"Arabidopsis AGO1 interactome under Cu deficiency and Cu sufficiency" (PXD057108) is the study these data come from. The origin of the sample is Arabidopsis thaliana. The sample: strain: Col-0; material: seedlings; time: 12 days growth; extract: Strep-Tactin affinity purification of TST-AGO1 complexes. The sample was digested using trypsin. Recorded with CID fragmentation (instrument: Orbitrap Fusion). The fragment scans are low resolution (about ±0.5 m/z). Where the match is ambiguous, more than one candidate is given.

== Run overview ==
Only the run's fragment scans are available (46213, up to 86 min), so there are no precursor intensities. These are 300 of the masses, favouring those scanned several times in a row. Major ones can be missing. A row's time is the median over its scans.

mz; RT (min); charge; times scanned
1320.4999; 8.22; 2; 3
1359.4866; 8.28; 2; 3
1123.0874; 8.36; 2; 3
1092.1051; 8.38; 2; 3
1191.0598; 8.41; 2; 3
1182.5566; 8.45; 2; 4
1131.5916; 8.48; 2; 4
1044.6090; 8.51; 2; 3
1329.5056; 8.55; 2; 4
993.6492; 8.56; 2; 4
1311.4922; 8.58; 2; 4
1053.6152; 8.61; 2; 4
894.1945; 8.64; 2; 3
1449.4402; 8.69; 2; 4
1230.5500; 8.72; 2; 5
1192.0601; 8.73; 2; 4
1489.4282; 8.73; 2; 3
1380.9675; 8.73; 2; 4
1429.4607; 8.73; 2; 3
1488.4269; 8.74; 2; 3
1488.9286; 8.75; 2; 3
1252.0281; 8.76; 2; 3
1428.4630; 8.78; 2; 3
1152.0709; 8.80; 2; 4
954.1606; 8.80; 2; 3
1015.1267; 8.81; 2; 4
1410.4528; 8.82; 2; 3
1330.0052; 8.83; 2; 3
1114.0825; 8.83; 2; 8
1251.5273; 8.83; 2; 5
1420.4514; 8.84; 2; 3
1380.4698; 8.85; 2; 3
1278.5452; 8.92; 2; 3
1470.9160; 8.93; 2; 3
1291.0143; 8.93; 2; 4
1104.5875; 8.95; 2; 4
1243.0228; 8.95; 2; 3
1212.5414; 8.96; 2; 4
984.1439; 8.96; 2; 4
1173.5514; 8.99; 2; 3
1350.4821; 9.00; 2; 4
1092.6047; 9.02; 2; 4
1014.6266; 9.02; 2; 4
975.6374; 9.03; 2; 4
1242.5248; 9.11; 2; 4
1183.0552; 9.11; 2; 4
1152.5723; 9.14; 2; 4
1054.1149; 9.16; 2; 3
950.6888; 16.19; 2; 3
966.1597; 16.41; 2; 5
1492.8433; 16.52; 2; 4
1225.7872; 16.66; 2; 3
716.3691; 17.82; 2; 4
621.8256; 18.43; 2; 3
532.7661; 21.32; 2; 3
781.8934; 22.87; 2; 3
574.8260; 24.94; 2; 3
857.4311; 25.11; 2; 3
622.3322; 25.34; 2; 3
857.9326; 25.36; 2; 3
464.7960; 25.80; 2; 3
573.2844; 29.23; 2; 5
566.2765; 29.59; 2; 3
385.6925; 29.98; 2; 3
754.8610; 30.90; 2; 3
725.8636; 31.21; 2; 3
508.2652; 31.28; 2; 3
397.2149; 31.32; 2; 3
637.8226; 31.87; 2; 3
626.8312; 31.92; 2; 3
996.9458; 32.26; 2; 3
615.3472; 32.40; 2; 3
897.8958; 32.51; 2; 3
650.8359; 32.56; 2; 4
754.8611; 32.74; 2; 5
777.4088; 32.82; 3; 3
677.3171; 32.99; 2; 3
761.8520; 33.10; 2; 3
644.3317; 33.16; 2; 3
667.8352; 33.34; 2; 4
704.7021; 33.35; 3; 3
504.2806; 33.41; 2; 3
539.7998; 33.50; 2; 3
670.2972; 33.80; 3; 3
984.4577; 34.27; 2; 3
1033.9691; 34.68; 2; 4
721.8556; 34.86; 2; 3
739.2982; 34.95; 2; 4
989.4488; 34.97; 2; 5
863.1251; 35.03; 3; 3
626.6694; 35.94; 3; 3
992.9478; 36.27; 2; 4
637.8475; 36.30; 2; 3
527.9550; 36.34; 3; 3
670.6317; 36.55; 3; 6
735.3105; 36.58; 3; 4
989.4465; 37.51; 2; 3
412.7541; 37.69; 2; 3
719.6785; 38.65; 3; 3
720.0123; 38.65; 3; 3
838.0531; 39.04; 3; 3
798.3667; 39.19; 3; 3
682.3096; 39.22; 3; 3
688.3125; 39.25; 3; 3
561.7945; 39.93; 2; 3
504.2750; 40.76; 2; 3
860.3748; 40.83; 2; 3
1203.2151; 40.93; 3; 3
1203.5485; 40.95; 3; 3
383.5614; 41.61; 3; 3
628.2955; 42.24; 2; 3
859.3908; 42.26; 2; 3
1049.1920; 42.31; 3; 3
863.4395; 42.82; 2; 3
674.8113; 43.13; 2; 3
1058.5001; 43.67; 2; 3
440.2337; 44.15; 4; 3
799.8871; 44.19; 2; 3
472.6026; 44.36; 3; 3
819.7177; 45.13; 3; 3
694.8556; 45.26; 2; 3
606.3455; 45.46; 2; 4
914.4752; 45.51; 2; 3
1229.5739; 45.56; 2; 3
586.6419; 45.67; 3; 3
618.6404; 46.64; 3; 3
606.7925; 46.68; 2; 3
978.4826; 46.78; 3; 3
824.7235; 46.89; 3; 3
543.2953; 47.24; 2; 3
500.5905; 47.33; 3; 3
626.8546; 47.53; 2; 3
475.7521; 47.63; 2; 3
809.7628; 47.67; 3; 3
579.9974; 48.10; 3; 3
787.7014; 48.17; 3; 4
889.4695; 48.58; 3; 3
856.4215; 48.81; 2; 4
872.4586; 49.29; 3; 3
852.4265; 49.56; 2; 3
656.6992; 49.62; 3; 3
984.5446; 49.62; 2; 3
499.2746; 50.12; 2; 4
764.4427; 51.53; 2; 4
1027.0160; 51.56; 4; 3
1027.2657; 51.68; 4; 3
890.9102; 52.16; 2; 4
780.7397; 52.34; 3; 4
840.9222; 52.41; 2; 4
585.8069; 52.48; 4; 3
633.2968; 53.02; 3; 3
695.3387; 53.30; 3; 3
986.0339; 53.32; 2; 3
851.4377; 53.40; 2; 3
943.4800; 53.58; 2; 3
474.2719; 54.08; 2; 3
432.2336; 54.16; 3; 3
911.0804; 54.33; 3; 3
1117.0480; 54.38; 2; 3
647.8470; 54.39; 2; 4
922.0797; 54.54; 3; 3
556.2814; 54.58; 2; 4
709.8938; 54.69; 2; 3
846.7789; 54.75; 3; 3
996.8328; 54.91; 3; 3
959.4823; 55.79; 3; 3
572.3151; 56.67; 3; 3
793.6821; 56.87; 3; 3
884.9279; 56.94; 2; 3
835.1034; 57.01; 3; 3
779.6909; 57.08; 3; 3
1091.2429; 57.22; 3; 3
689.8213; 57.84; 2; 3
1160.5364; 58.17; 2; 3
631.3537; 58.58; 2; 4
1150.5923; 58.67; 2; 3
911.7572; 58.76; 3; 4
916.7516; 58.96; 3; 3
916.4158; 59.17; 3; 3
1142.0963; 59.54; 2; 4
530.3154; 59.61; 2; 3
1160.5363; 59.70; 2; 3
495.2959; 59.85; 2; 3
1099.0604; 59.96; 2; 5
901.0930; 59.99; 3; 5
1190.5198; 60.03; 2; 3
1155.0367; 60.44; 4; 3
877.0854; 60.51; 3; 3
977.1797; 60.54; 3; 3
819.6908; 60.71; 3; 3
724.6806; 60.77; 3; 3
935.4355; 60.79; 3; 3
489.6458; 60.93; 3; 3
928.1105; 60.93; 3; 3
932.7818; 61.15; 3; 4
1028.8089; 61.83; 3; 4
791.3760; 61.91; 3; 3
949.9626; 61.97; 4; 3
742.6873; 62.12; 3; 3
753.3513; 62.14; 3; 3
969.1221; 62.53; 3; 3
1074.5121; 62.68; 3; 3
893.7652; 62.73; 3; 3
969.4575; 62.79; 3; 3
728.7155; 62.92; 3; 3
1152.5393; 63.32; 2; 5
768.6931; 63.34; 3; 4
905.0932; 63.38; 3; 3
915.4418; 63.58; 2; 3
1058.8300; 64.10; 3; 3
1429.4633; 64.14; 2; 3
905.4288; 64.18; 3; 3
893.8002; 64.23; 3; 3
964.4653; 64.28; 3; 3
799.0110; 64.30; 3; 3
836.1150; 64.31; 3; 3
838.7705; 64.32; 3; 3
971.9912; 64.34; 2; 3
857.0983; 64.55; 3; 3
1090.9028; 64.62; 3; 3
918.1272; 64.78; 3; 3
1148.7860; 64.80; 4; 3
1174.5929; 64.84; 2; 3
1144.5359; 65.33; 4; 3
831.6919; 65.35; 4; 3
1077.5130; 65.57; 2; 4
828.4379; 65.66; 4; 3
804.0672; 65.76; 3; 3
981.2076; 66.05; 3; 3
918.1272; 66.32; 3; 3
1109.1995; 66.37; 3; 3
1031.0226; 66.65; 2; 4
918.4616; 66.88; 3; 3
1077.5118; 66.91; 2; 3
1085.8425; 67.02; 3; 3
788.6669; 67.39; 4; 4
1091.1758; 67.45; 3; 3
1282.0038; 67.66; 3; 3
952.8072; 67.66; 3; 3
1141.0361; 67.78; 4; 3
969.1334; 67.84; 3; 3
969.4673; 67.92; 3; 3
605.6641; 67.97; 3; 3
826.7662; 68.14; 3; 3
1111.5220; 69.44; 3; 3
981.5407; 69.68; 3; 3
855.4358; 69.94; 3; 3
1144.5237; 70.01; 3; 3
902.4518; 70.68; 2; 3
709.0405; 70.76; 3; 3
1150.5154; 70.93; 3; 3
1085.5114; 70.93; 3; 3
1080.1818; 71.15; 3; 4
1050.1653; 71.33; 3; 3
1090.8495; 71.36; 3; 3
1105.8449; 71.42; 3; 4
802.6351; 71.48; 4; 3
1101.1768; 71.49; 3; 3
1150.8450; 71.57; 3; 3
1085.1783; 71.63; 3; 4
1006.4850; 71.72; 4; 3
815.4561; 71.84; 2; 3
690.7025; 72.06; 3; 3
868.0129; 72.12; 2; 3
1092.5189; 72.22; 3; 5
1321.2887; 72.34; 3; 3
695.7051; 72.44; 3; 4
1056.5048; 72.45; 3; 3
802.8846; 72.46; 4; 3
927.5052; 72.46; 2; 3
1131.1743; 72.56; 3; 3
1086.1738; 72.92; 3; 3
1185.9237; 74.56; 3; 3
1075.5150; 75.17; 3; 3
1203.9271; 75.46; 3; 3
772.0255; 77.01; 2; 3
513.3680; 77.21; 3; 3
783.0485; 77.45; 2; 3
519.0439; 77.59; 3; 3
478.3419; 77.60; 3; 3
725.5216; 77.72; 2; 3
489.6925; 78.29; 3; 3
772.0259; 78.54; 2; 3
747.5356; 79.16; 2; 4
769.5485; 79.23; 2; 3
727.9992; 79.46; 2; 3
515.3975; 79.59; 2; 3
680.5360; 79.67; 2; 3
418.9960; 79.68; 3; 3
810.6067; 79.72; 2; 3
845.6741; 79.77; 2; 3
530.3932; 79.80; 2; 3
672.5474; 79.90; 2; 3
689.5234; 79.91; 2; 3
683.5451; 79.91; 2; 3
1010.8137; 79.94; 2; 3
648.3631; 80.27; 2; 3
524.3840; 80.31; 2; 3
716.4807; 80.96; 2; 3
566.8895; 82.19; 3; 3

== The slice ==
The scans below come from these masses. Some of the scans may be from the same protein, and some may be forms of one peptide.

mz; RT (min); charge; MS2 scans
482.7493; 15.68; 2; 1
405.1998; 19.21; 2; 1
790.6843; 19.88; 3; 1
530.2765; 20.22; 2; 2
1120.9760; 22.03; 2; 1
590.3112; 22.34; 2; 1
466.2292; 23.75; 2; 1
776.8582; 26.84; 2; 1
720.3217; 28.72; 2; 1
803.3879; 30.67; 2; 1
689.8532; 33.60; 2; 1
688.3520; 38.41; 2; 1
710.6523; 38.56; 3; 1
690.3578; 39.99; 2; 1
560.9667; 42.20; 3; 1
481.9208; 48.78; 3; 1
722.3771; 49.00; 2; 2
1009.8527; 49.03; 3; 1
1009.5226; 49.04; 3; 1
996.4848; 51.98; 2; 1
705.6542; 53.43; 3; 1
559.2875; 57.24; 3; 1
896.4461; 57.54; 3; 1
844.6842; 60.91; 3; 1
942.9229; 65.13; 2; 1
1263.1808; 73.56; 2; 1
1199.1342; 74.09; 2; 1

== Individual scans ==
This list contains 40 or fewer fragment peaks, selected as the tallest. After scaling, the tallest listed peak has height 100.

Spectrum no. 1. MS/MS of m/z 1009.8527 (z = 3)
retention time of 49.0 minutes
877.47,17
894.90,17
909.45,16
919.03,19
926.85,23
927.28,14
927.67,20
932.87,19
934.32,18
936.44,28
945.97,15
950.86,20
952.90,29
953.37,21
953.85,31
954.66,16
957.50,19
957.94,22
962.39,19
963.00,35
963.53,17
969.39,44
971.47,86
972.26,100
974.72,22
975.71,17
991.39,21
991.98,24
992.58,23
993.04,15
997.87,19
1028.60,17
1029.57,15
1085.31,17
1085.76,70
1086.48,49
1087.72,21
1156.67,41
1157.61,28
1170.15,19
Best match: QHPTGSASTTGISSVTTGTVAGPEITQSVVR via the M+1 peak
Estimated confidence: 60%
From: Calcium-binding EF hand family protein (AN1_LOCUS2300, A0A654ECX6), if the peptide is right
Peaks accounted for: 971.47 is b21^2, 1028.60 is y9, 1085.76 is y10, 1156.67 is y11, 1157.61 is y11 iso1

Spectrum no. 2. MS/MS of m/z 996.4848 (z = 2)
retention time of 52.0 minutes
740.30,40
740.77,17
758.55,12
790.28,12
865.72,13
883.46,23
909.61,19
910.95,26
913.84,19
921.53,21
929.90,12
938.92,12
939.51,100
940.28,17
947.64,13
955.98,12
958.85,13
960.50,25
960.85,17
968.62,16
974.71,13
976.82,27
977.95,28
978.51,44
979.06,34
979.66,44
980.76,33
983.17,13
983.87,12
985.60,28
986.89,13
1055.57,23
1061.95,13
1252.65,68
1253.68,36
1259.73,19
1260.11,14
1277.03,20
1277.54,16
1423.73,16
Best match: TAHEMGIPC[+57.0215]VAVYSTIDK
Estimated confidence: 60%
From: Biotin carboxylase, chloroplastic (CAC2, O04983), if the peptide is right
Peaks accounted for: 740.30 is b7, 1252.65 is y11, 1253.68 is y11 iso1

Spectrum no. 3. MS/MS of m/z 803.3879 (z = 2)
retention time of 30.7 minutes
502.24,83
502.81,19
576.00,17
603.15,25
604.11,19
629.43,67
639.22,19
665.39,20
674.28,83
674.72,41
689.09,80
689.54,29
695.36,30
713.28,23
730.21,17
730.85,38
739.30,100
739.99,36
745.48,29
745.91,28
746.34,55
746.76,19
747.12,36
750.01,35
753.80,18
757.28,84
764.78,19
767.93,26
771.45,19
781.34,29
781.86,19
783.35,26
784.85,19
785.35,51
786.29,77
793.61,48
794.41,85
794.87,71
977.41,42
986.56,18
Best match: [+42.0106]-TDTKDAGMDAVQRR
Estimated confidence: 30%
From: Isopentenyl-diphosphate Delta-isomerase II, chloroplastic (IPP2, Q42553), if the peptide is right
Peaks accounted for: 502.24 is y9^2, 603.15 is b5, 629.43 is y5, 674.28 is b6, 713.28 is b7-H2O, 794.41 is parent-H2O^2, 977.41 is b9

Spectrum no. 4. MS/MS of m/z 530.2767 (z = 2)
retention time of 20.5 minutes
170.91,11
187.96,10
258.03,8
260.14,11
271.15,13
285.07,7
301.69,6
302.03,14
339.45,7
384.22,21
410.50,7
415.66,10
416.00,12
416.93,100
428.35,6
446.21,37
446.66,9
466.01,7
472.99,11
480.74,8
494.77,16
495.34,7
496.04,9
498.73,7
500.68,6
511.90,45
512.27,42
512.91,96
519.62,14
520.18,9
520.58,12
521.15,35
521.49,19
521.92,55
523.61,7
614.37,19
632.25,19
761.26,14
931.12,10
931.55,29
Best match: KGIEADSSPR
Estimated confidence: 90%
From: Calcium-binding EF hand family protein (AN1_LOCUS2300, A0A654ECX6)
Peaks accounted for: 271.15 is a3, 428.35 is b4, 446.21 is y4, 466.01 is y9^2, 521.15 is parent-H2O^2, 614.37 is b6, 632.25 is y6, 761.26 is y7, 931.55 is y9

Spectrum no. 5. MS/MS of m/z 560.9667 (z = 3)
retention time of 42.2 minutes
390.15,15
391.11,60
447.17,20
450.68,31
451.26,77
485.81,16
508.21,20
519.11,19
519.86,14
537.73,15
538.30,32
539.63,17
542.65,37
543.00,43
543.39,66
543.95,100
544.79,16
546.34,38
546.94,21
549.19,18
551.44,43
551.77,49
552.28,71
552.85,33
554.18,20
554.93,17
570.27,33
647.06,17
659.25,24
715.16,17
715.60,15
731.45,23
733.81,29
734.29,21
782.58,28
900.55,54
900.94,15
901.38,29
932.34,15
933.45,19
Best match: DVKVQPNPDEVAEIK
Estimated confidence: 90%
From: Isopentenyl-diphosphate Delta-isomerase II, chloroplastic (IPP2, Q42553)
Peaks accounted for: 391.11 is b7^2, 450.68 is y8^2, 508.21 is y9^2, 552.28 is b5-H2O, 570.27 is b5, 647.06 is b12^2, 733.81 is y13^2, 900.55 is y8

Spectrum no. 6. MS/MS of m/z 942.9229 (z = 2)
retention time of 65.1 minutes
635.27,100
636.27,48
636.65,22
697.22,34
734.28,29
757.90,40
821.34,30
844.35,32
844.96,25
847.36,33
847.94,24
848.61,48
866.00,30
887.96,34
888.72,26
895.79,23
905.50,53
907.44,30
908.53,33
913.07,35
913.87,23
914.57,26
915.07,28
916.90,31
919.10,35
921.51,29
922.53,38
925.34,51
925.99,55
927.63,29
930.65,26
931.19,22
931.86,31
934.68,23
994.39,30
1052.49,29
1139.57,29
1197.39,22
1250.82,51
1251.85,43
Best match: LMFEDEC[+57.0215]ILVDETDR
Estimated confidence: 90%
From: Isopentenyl-diphosphate Delta-isomerase II, chloroplastic (IPP2, Q42553)
Peaks accounted for: 635.27 is y5, 734.28 is y6, 821.34 is y13^2, 847.36 is y7, 925.34 is b7

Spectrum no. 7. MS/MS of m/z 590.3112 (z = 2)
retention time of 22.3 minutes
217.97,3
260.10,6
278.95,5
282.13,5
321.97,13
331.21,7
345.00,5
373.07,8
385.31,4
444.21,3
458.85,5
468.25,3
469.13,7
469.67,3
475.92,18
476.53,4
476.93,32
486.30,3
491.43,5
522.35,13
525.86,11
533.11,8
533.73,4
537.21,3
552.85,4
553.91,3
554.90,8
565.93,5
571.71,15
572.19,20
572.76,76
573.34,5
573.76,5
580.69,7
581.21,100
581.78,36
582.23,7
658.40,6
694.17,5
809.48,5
Best match: ELKDGDHPLR
Estimated confidence: 99%
From: Eukaryotic translation initiation factor NCBP (NCBP, Q9FK59)
Peaks accounted for: 385.31 is y3, 468.25 is b4-H2O, 486.30 is b4, 522.35 is y4, 525.86 is y9^2, 581.21 is parent-H2O^2, 658.40 is b6, 809.48 is y7

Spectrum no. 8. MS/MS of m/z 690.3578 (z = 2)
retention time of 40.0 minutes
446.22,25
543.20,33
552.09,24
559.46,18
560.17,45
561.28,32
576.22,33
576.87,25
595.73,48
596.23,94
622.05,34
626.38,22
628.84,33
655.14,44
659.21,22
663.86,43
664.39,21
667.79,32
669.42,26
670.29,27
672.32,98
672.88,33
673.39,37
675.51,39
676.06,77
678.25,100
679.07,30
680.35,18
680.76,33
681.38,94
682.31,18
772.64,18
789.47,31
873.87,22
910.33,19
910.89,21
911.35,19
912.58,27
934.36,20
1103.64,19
Best match: FEEGKLDDSIVK
Estimated confidence: 90%
From: Calcium-binding EF hand family protein (AN1_LOCUS2300, A0A654ECX6)
Peaks accounted for: 446.22 is y4, 659.21 is y6-NH3, 676.06 is y6, 681.38 is parent-H2O^2, 789.47 is y7, 934.36 is b8, 1103.64 is y10

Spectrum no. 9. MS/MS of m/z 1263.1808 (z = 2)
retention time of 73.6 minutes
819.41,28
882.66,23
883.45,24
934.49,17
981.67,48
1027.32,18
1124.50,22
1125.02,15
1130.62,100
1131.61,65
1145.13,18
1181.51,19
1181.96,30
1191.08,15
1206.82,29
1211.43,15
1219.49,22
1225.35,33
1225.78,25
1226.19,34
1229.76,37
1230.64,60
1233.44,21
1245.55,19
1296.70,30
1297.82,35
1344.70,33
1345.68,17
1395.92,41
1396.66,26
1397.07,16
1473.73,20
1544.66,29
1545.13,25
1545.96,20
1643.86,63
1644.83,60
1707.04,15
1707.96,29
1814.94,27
Best match: KLLDELGIVAEDVPVDEFTPLGR
Estimated confidence: 90%
From: Isopentenyl-diphosphate Delta-isomerase II, chloroplastic (IPP2, Q42553)
Peaks accounted for: 819.41 is y7, 882.66 is b8, 934.49 is y8, 981.67 is b9, 1130.62 is y10, 1131.61 is y10 iso1, 1181.96 is b11, 1229.76 is y11, 1296.70 is b12, 1344.70 is y12, 1345.68 is y12 iso1, 1395.92 is b13, 1473.73 is y13, 1544.66 is y14, 1643.86 is y15, 1644.83 is y15 iso1, 1707.04 is b16

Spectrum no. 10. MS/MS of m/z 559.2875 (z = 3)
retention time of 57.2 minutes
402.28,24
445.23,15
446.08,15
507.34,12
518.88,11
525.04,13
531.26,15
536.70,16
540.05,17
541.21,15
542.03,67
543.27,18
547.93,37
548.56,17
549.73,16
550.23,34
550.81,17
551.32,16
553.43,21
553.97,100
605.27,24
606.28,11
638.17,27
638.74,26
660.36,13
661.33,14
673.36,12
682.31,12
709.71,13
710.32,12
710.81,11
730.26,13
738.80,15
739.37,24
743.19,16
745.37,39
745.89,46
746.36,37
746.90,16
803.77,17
Best match: ADAGEEGLKLSPWFR
Estimated confidence: 90%
From: Isopentenyl-diphosphate Delta-isomerase II, chloroplastic (IPP2, Q42553)
Peaks accounted for: 553.43 is parent-H2O^3, 605.27 is y4, 606.28 is y4 iso1, 745.89 is y13^2

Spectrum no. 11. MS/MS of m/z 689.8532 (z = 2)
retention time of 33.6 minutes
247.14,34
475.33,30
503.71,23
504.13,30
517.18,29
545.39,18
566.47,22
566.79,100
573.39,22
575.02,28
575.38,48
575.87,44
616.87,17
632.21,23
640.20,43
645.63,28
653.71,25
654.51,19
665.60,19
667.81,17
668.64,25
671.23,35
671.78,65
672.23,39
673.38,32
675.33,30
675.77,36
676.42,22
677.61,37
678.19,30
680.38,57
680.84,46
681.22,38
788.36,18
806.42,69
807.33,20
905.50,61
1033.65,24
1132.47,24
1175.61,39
Best match: VFVQVDTDRDGK
Estimated confidence: 99%
From: Calcium-binding EF hand family protein (AN1_LOCUS2300, A0A654ECX6)
Peaks accounted for: 247.14 is b2, 475.33 is y4, 517.18 is y9^2, 545.39 is a5, 566.79 is y10^2, 573.39 is b5, 616.87 is b11^2, 680.38 is parent-H2O^2, 788.36 is y7-H2O, 806.42 is y7, 807.33 is y7 iso1, 905.50 is y8, 1033.65 is y9, 1132.47 is y10, 1175.61 is b10

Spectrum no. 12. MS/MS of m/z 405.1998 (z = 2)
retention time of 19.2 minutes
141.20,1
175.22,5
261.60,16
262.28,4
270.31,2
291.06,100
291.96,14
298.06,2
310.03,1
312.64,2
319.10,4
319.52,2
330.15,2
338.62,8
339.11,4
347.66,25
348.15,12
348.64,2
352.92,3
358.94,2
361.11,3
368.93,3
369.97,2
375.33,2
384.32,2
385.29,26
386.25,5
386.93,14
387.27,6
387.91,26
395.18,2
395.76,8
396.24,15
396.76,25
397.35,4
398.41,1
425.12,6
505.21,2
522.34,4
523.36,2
Best match: DGDHPLR
Estimated confidence: 99%
From: Eukaryotic translation initiation factor NCBP (NCBP, Q9FK59)
Peaks accounted for: 175.22 is y1, 261.60 is y4^2 or b5^2, 347.66 is y6^2, 385.29 is y3, 386.25 is y3 iso1, 396.24 is parent-H2O^2, 425.12 is b4

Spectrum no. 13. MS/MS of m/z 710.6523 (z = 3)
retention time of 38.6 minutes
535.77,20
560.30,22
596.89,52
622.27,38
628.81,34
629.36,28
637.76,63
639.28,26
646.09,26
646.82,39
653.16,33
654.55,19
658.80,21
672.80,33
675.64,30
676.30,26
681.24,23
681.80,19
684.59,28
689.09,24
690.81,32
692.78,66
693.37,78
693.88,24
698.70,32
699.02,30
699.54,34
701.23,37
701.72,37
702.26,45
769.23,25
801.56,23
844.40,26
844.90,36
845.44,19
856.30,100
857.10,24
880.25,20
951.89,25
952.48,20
Best match: EVDVSSKEGEDVSFSDADSK
Estimated confidence: 90%
From: Calcium-binding EF hand family protein (AN1_LOCUS2300, A0A654ECX6)
Peaks accounted for: 535.77 is y10^2, 622.27 is y6, 628.81 is y12^2, 637.76 is b12^2, 681.24 is b13^2, 693.37 is y13^2, 769.23 is y7, 844.40 is y16^2, 856.30 is y8, 857.10 is y8 iso1, 951.89 is y18^2

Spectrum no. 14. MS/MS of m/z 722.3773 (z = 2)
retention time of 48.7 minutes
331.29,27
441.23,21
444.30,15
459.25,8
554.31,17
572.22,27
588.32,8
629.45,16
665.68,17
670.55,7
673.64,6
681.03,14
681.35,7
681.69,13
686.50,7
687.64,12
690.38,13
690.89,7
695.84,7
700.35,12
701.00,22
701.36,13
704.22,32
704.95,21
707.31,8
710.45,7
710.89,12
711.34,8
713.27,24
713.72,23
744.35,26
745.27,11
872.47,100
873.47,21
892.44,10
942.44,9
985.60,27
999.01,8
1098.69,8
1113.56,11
Best match: ESELIQDNALGVR
Estimated confidence: 99%
From: Isopentenyl-diphosphate Delta-isomerase II, chloroplastic (IPP2, Q42553)
Peaks accounted for: 331.29 is y3, 441.23 is b4-H2O, 444.30 is y4, 459.25 is b4, 554.31 is b5-H2O, 572.22 is b5, 629.45 is y6, 700.35 is b6, 713.27 is parent-H2O^2, 744.35 is y7, 745.27 is y7 iso1, 872.47 is y8, 873.47 is y8 iso1, 985.60 is y9, 1098.69 is y10, 1113.56 is b10

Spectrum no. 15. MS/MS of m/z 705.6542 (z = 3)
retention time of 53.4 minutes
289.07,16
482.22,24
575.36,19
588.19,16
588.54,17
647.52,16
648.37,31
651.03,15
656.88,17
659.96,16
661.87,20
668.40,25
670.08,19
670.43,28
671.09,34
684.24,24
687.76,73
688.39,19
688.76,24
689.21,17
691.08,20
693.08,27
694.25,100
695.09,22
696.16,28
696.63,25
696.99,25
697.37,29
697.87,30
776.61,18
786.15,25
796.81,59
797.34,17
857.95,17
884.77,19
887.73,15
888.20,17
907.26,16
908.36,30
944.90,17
Best match: none found

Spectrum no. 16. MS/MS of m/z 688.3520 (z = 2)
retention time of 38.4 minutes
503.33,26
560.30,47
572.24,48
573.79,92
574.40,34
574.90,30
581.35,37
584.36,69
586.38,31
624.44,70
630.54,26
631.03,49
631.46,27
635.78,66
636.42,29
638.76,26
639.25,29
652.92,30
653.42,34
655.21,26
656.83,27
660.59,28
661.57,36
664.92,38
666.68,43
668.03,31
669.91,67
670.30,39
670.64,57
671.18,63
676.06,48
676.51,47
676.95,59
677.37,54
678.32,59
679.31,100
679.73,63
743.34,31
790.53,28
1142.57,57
Best match: VDELEKEIADSK
Estimated confidence: 90%
From: Calcium-binding EF hand family protein (AN1_LOCUS2300, A0A654ECX6)
Peaks accounted for: 581.35 is y10^2, 586.38 is b5, 639.25 is y11^2, 679.31 is parent-H2O^2, 790.53 is y7, 1142.57 is b10

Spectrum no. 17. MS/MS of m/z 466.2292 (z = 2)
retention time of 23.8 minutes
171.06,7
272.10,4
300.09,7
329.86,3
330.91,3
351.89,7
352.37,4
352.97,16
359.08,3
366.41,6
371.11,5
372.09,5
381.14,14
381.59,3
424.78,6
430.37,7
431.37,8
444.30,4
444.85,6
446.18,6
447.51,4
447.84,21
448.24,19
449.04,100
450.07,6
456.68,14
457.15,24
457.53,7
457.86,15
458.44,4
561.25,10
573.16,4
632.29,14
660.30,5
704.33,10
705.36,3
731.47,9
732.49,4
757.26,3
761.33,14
Relative to scan 4, the neutral mass is about 128.10 Da lighter. Recurring here: scan 4's y4, y6 and y7. Shifted by that mass: scan 4's b4 to 300.09 (b3 here).
Best match: GIEADSSPR
Estimated confidence: 99%
From: Calcium-binding EF hand family protein (AN1_LOCUS2300, A0A654ECX6)
Peaks accounted for: 171.06 is b2, 300.09 is b3, 359.08 is y3, 371.11 is b4, 381.14 is y7^2, 446.18 is y4, 457.15 is parent-H2O^2, 561.25 is y5, 573.16 is b6, 632.29 is y6, 660.30 is b7, 757.26 is b8, 761.33 is y7

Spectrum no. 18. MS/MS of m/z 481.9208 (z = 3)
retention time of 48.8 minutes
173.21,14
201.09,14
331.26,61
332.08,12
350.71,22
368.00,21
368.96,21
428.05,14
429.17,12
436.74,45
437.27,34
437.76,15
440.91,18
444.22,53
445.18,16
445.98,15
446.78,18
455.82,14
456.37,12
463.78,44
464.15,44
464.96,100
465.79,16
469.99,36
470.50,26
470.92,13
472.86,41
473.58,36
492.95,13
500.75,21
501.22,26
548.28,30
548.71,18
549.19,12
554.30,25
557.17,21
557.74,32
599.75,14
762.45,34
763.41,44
Best match: ESELIQDNALGVR
Estimated confidence: 90%
From: Isopentenyl-diphosphate Delta-isomerase II, chloroplastic (IPP2, Q42553)
Peaks accounted for: 331.26 is y3, 350.71 is b6^2, 436.74 is y8^2, 444.22 is y4, 445.18 is y4 iso1, 456.37 is b8-H2O^2, 501.22 is b9^2, 548.28 is b10-H2O^2, 554.30 is b5-H2O, 557.74 is b10^2

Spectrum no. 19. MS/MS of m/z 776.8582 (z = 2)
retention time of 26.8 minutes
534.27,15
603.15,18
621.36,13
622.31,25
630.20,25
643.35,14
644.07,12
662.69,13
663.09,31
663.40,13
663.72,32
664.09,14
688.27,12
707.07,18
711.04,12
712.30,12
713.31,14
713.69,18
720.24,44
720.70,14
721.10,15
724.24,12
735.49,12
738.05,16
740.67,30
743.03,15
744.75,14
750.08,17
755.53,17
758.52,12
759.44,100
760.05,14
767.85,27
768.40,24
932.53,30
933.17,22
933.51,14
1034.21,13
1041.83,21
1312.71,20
Best match: LKDYTPC[+57.0215]QEQDR
Estimated confidence: 60%
From: Probable methyltransferase PMT14 (At4g18030, Q94EJ6), if the peptide is right
Peaks accounted for: 621.36 is b5, 720.24 is y11^2, 767.85 is parent-H2O^2, 932.53 is y7

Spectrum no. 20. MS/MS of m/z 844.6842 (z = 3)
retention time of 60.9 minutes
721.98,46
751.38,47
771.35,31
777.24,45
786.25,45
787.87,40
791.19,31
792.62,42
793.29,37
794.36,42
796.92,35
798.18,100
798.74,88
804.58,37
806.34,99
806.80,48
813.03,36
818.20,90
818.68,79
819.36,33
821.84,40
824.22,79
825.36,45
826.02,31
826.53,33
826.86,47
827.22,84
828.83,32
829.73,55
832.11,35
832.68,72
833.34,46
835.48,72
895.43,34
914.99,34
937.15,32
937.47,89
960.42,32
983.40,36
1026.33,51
Best match: DSDYSHGFGFDDHDPFGSTGPFK
Estimated confidence: 60%
From: Calcium-binding EF hand family protein (AN1_LOCUS2300, A0A654ECX6), if the peptide is right
Peaks accounted for: 937.47 is y9

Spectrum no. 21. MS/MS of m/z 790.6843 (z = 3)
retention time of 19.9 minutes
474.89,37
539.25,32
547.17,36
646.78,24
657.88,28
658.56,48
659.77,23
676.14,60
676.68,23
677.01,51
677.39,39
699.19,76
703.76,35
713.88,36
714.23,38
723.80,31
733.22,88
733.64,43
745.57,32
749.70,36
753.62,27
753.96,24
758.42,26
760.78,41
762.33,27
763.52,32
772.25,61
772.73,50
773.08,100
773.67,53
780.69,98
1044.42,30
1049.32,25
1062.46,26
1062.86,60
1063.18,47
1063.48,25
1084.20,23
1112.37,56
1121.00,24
Best match: KQSSGEEDSEQSEGKTSDVDAR via the M+1 peak
Estimated confidence: 70%
From: Calcium-binding EF hand family protein (AN1_LOCUS2300, A0A654ECX6), if the peptide is right
Peaks accounted for: 539.25 is b10^2 or y10^2, 646.78 is b12^2 or y12^2, 676.14 is y19^3, 763.52 is y7, 1062.86 is b20^2, 1121.00 is y21^2

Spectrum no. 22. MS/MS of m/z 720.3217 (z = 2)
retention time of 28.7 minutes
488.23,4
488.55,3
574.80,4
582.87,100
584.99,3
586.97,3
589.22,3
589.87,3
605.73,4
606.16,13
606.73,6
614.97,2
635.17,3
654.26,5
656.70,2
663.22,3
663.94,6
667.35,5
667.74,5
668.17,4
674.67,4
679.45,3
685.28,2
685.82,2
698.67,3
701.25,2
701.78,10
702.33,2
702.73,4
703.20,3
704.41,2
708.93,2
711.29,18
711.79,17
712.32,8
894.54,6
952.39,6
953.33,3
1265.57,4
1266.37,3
Best match: C[+57.0215]DNRYNEIAER
Estimated confidence: 95%
From: Calcium-binding EF hand family protein (AN1_LOCUS2300, A0A654ECX6)
Peaks accounted for: 488.23 is y4, 582.87 is y9^2, 711.29 is parent-H2O^2, 894.54 is y7, 952.39 is b7, 953.33 is b7 iso1, 1265.57 is b10

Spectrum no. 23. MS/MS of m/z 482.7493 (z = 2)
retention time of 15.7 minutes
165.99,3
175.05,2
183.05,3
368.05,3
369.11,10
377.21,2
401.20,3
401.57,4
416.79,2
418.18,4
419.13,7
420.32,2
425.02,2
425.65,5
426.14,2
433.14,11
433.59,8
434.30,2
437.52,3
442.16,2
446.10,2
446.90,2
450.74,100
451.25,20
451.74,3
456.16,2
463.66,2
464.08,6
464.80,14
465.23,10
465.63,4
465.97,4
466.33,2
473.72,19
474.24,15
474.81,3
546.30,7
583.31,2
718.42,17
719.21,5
Best match: VM[+15.9949]GDKATAR
Estimated confidence: 99%
From: Biotin carboxylase, chloroplastic (CAC2, O04983)
Peaks accounted for: 175.05 is y1, 418.18 is y4, 419.13 is b4, 420.32 is b4 iso1, 433.14 is y8^2, 473.72 is parent-H2O^2, 546.30 is y5, 718.42 is y7

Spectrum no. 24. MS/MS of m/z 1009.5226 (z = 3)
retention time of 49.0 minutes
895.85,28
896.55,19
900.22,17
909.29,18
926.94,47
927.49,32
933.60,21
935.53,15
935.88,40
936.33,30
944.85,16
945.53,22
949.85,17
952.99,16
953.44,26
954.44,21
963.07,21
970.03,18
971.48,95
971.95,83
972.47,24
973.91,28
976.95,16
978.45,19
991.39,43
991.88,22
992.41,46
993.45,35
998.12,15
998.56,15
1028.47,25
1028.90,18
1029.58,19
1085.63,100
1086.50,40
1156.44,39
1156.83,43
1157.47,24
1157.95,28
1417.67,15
Best match: QHPTGSASTTGISSVTTGTVAGPEITQSVVR
Estimated confidence: 60%
From: Calcium-binding EF hand family protein (AN1_LOCUS2300, A0A654ECX6), if the peptide is right
Peaks accounted for: 935.88 is b20^2, 944.85 is y19^2, 971.48 is b21^2, 1028.47 is y9, 1085.63 is y10, 1086.50 is y10 iso1, 1156.83 is y11

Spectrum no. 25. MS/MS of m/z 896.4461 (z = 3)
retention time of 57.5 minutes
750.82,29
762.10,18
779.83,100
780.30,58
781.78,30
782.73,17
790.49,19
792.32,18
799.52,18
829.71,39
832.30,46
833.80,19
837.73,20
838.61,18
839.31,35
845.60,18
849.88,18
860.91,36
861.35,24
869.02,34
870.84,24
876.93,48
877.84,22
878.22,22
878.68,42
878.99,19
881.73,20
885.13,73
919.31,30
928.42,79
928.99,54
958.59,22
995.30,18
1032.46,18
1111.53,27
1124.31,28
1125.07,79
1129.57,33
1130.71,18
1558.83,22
Best match: ETMKN[+0.9840]AGVPTVPGSDGLLQSTEEAVR
Estimated confidence: 50%
From: Biotin carboxylase, chloroplastic (CAC2, O04983), if the peptide is right
Peaks accounted for: 779.83 is y15^2, 829.71 is y16^2, 832.30 is b8, 870.84 is y17-H2O^2, 885.13 is b18^2, 919.31 is y8, 928.42 is y18^2, 1032.46 is y9, 1111.53 is b11-H2O, 1129.57 is b11, 1130.71 is b11 iso1, 1558.83 is y15

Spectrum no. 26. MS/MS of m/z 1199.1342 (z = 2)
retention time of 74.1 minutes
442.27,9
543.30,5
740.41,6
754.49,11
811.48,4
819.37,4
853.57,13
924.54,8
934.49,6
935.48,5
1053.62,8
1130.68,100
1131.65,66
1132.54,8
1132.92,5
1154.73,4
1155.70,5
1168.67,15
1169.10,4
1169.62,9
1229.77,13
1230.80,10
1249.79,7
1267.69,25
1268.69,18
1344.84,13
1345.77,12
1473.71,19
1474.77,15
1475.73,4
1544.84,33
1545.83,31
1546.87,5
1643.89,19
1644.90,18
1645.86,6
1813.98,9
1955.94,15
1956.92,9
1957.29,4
Relative to scan 9, this peptide measures about 128.09 Da lighter. Recurring here: scan 9's y7, y8, y10, y11, y12, y13, y14 and y15. Moved by the same mass: that scan's b8 to 754.49 (b7 here), b9 to 853.57 (b8 here), b11 to 1053.62 (b10 here), b12 to 1168.67 (b11 here), b13 to 1267.69 (b12 here).
Best match: LLDELGIVAEDVPVDEFTPLGR
Estimated confidence: 99%
From: Isopentenyl-diphosphate Delta-isomerase II, chloroplastic (IPP2, Q42553)
Peaks accounted for: 442.27 is y4, 543.30 is y5, 754.49 is b7, 819.37 is y7, 853.57 is b8, 924.54 is b9, 934.49 is y8, 1053.62 is b10, 1130.68 is y10, 1131.65 is y10 iso1, 1168.67 is b11, 1229.77 is y11, 1230.80 is y11 iso1, 1249.79 is b12-H2O, 1267.69 is b12, 1268.69 is b12 iso1, 1344.84 is y12, 1345.77 is y12 iso1, 1473.71 is y13, 1474.77 is y13 iso1, 1544.84 is y14, 1545.83 is y14 iso1, 1643.89 is y15, 1644.90 is y15 iso1, 1813.98 is y17, 1955.94 is b18, 1956.92 is b18 iso1

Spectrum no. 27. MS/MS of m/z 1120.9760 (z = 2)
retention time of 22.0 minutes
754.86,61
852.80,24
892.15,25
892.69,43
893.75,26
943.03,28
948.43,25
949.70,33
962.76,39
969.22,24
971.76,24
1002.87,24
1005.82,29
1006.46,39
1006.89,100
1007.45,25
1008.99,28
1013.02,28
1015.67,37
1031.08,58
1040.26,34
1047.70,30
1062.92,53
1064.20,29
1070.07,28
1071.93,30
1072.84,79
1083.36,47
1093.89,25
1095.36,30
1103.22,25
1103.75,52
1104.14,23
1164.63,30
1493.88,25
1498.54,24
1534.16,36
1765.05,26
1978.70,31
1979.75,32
Best match: QSSGEEDSEQSEGKTSDVDAR
Estimated confidence: 90%
From: Calcium-binding EF hand family protein (AN1_LOCUS2300, A0A654ECX6)
Peaks accounted for: 754.86 is y14^2, 948.43 is y9, 949.70 is b9, 1164.63 is y11

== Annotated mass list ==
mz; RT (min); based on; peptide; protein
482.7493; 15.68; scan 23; VM[+15.9949]GDKATAR; CAC2
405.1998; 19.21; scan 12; DGDHPLR; NCBP
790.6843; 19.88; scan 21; KQSSGEEDSEQSEGKTSDVDAR via the M+1 peak (uncertain); Calcium-binding EF hand family protein (A0A654ECX6), if the peptide is right
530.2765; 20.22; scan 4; KGIEADSSPR; Calcium-binding EF hand family protein (A0A654ECX6)
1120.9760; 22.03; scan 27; QSSGEEDSEQSEGKTSDVDAR; Calcium-binding EF hand family protein (A0A654ECX6)
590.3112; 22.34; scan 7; ELKDGDHPLR; NCBP
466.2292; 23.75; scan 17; GIEADSSPR; Calcium-binding EF hand family protein (A0A654ECX6)
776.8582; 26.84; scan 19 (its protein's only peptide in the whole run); LKDYTPC[+57.0215]QEQDR (uncertain); At4g18030, if the peptide is right (rests on one peptide)
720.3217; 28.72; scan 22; C[+57.0215]DNRYNEIAER; Calcium-binding EF hand family protein (A0A654ECX6)
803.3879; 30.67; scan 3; [+42.0106]-TDTKDAGMDAVQRR (only a guess); IPP2, if the peptide is right
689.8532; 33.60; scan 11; VFVQVDTDRDGK; Calcium-binding EF hand family protein (A0A654ECX6)
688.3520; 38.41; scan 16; VDELEKEIADSK; Calcium-binding EF hand family protein (A0A654ECX6)
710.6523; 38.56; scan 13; EVDVSSKEGEDVSFSDADSK; Calcium-binding EF hand family protein (A0A654ECX6)
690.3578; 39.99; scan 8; FEEGKLDDSIVK; Calcium-binding EF hand family protein (A0A654ECX6)
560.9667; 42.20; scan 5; DVKVQPNPDEVAEIK; IPP2
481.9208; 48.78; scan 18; ESELIQDNALGVR; IPP2
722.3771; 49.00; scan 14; ESELIQDNALGVR; IPP2
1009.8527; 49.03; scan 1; QHPTGSASTTGISSVTTGTVAGPEITQSVVR via the M+1 peak (uncertain); Calcium-binding EF hand family protein (A0A654ECX6), if the peptide is right
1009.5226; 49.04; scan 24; QHPTGSASTTGISSVTTGTVAGPEITQSVVR (uncertain); Calcium-binding EF hand family protein (A0A654ECX6), if the peptide is right
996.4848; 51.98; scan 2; TAHEMGIPC[+57.0215]VAVYSTIDK (uncertain); CAC2, if the peptide is right
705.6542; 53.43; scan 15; unknown; -
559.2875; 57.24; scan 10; ADAGEEGLKLSPWFR; IPP2
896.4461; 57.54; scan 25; ETMKN[+0.9840]AGVPTVPGSDGLLQSTEEAVR (uncertain); CAC2, if the peptide is right
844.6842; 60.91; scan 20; DSDYSHGFGFDDHDPFGSTGPFK (uncertain); Calcium-binding EF hand family protein (A0A654ECX6), if the peptide is right
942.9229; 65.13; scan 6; LMFEDEC[+57.0215]ILVDETDR; IPP2
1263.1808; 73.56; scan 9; KLLDELGIVAEDVPVDEFTPLGR; IPP2
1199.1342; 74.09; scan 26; LLDELGIVAEDVPVDEFTPLGR; IPP2

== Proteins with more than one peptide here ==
- Scans 4, 8, 11, 13, 16, 17, 22 and 27: 8 peptides of Calcium-binding EF hand family protein (AN1_LOCUS2300, A0A654ECX6). These scans cover residues 431-442, 638-649, 669-679, 732-743, 833-852, 857-877 and 890-899 of its 1248 residues. Scans 1, 20, 21 and 24 may belong here too.
- Scans 5, 6, 9, 10, 14, 18 and 26: 6 peptides of Isopentenyl-diphosphate Delta-isomerase II, chloroplastic (IPP2, Q42553). These scans cover residues 67-81, 146-158, 164-186, 211-225 and 239-253 of its 284 residues. Scan 3 may belong here too.
- Scans 7 and 12: 2 peptides of Eukaryotic translation initiation factor NCBP (NCBP, Q9FK59). These scans cover residues 37-46 of its 221 residues.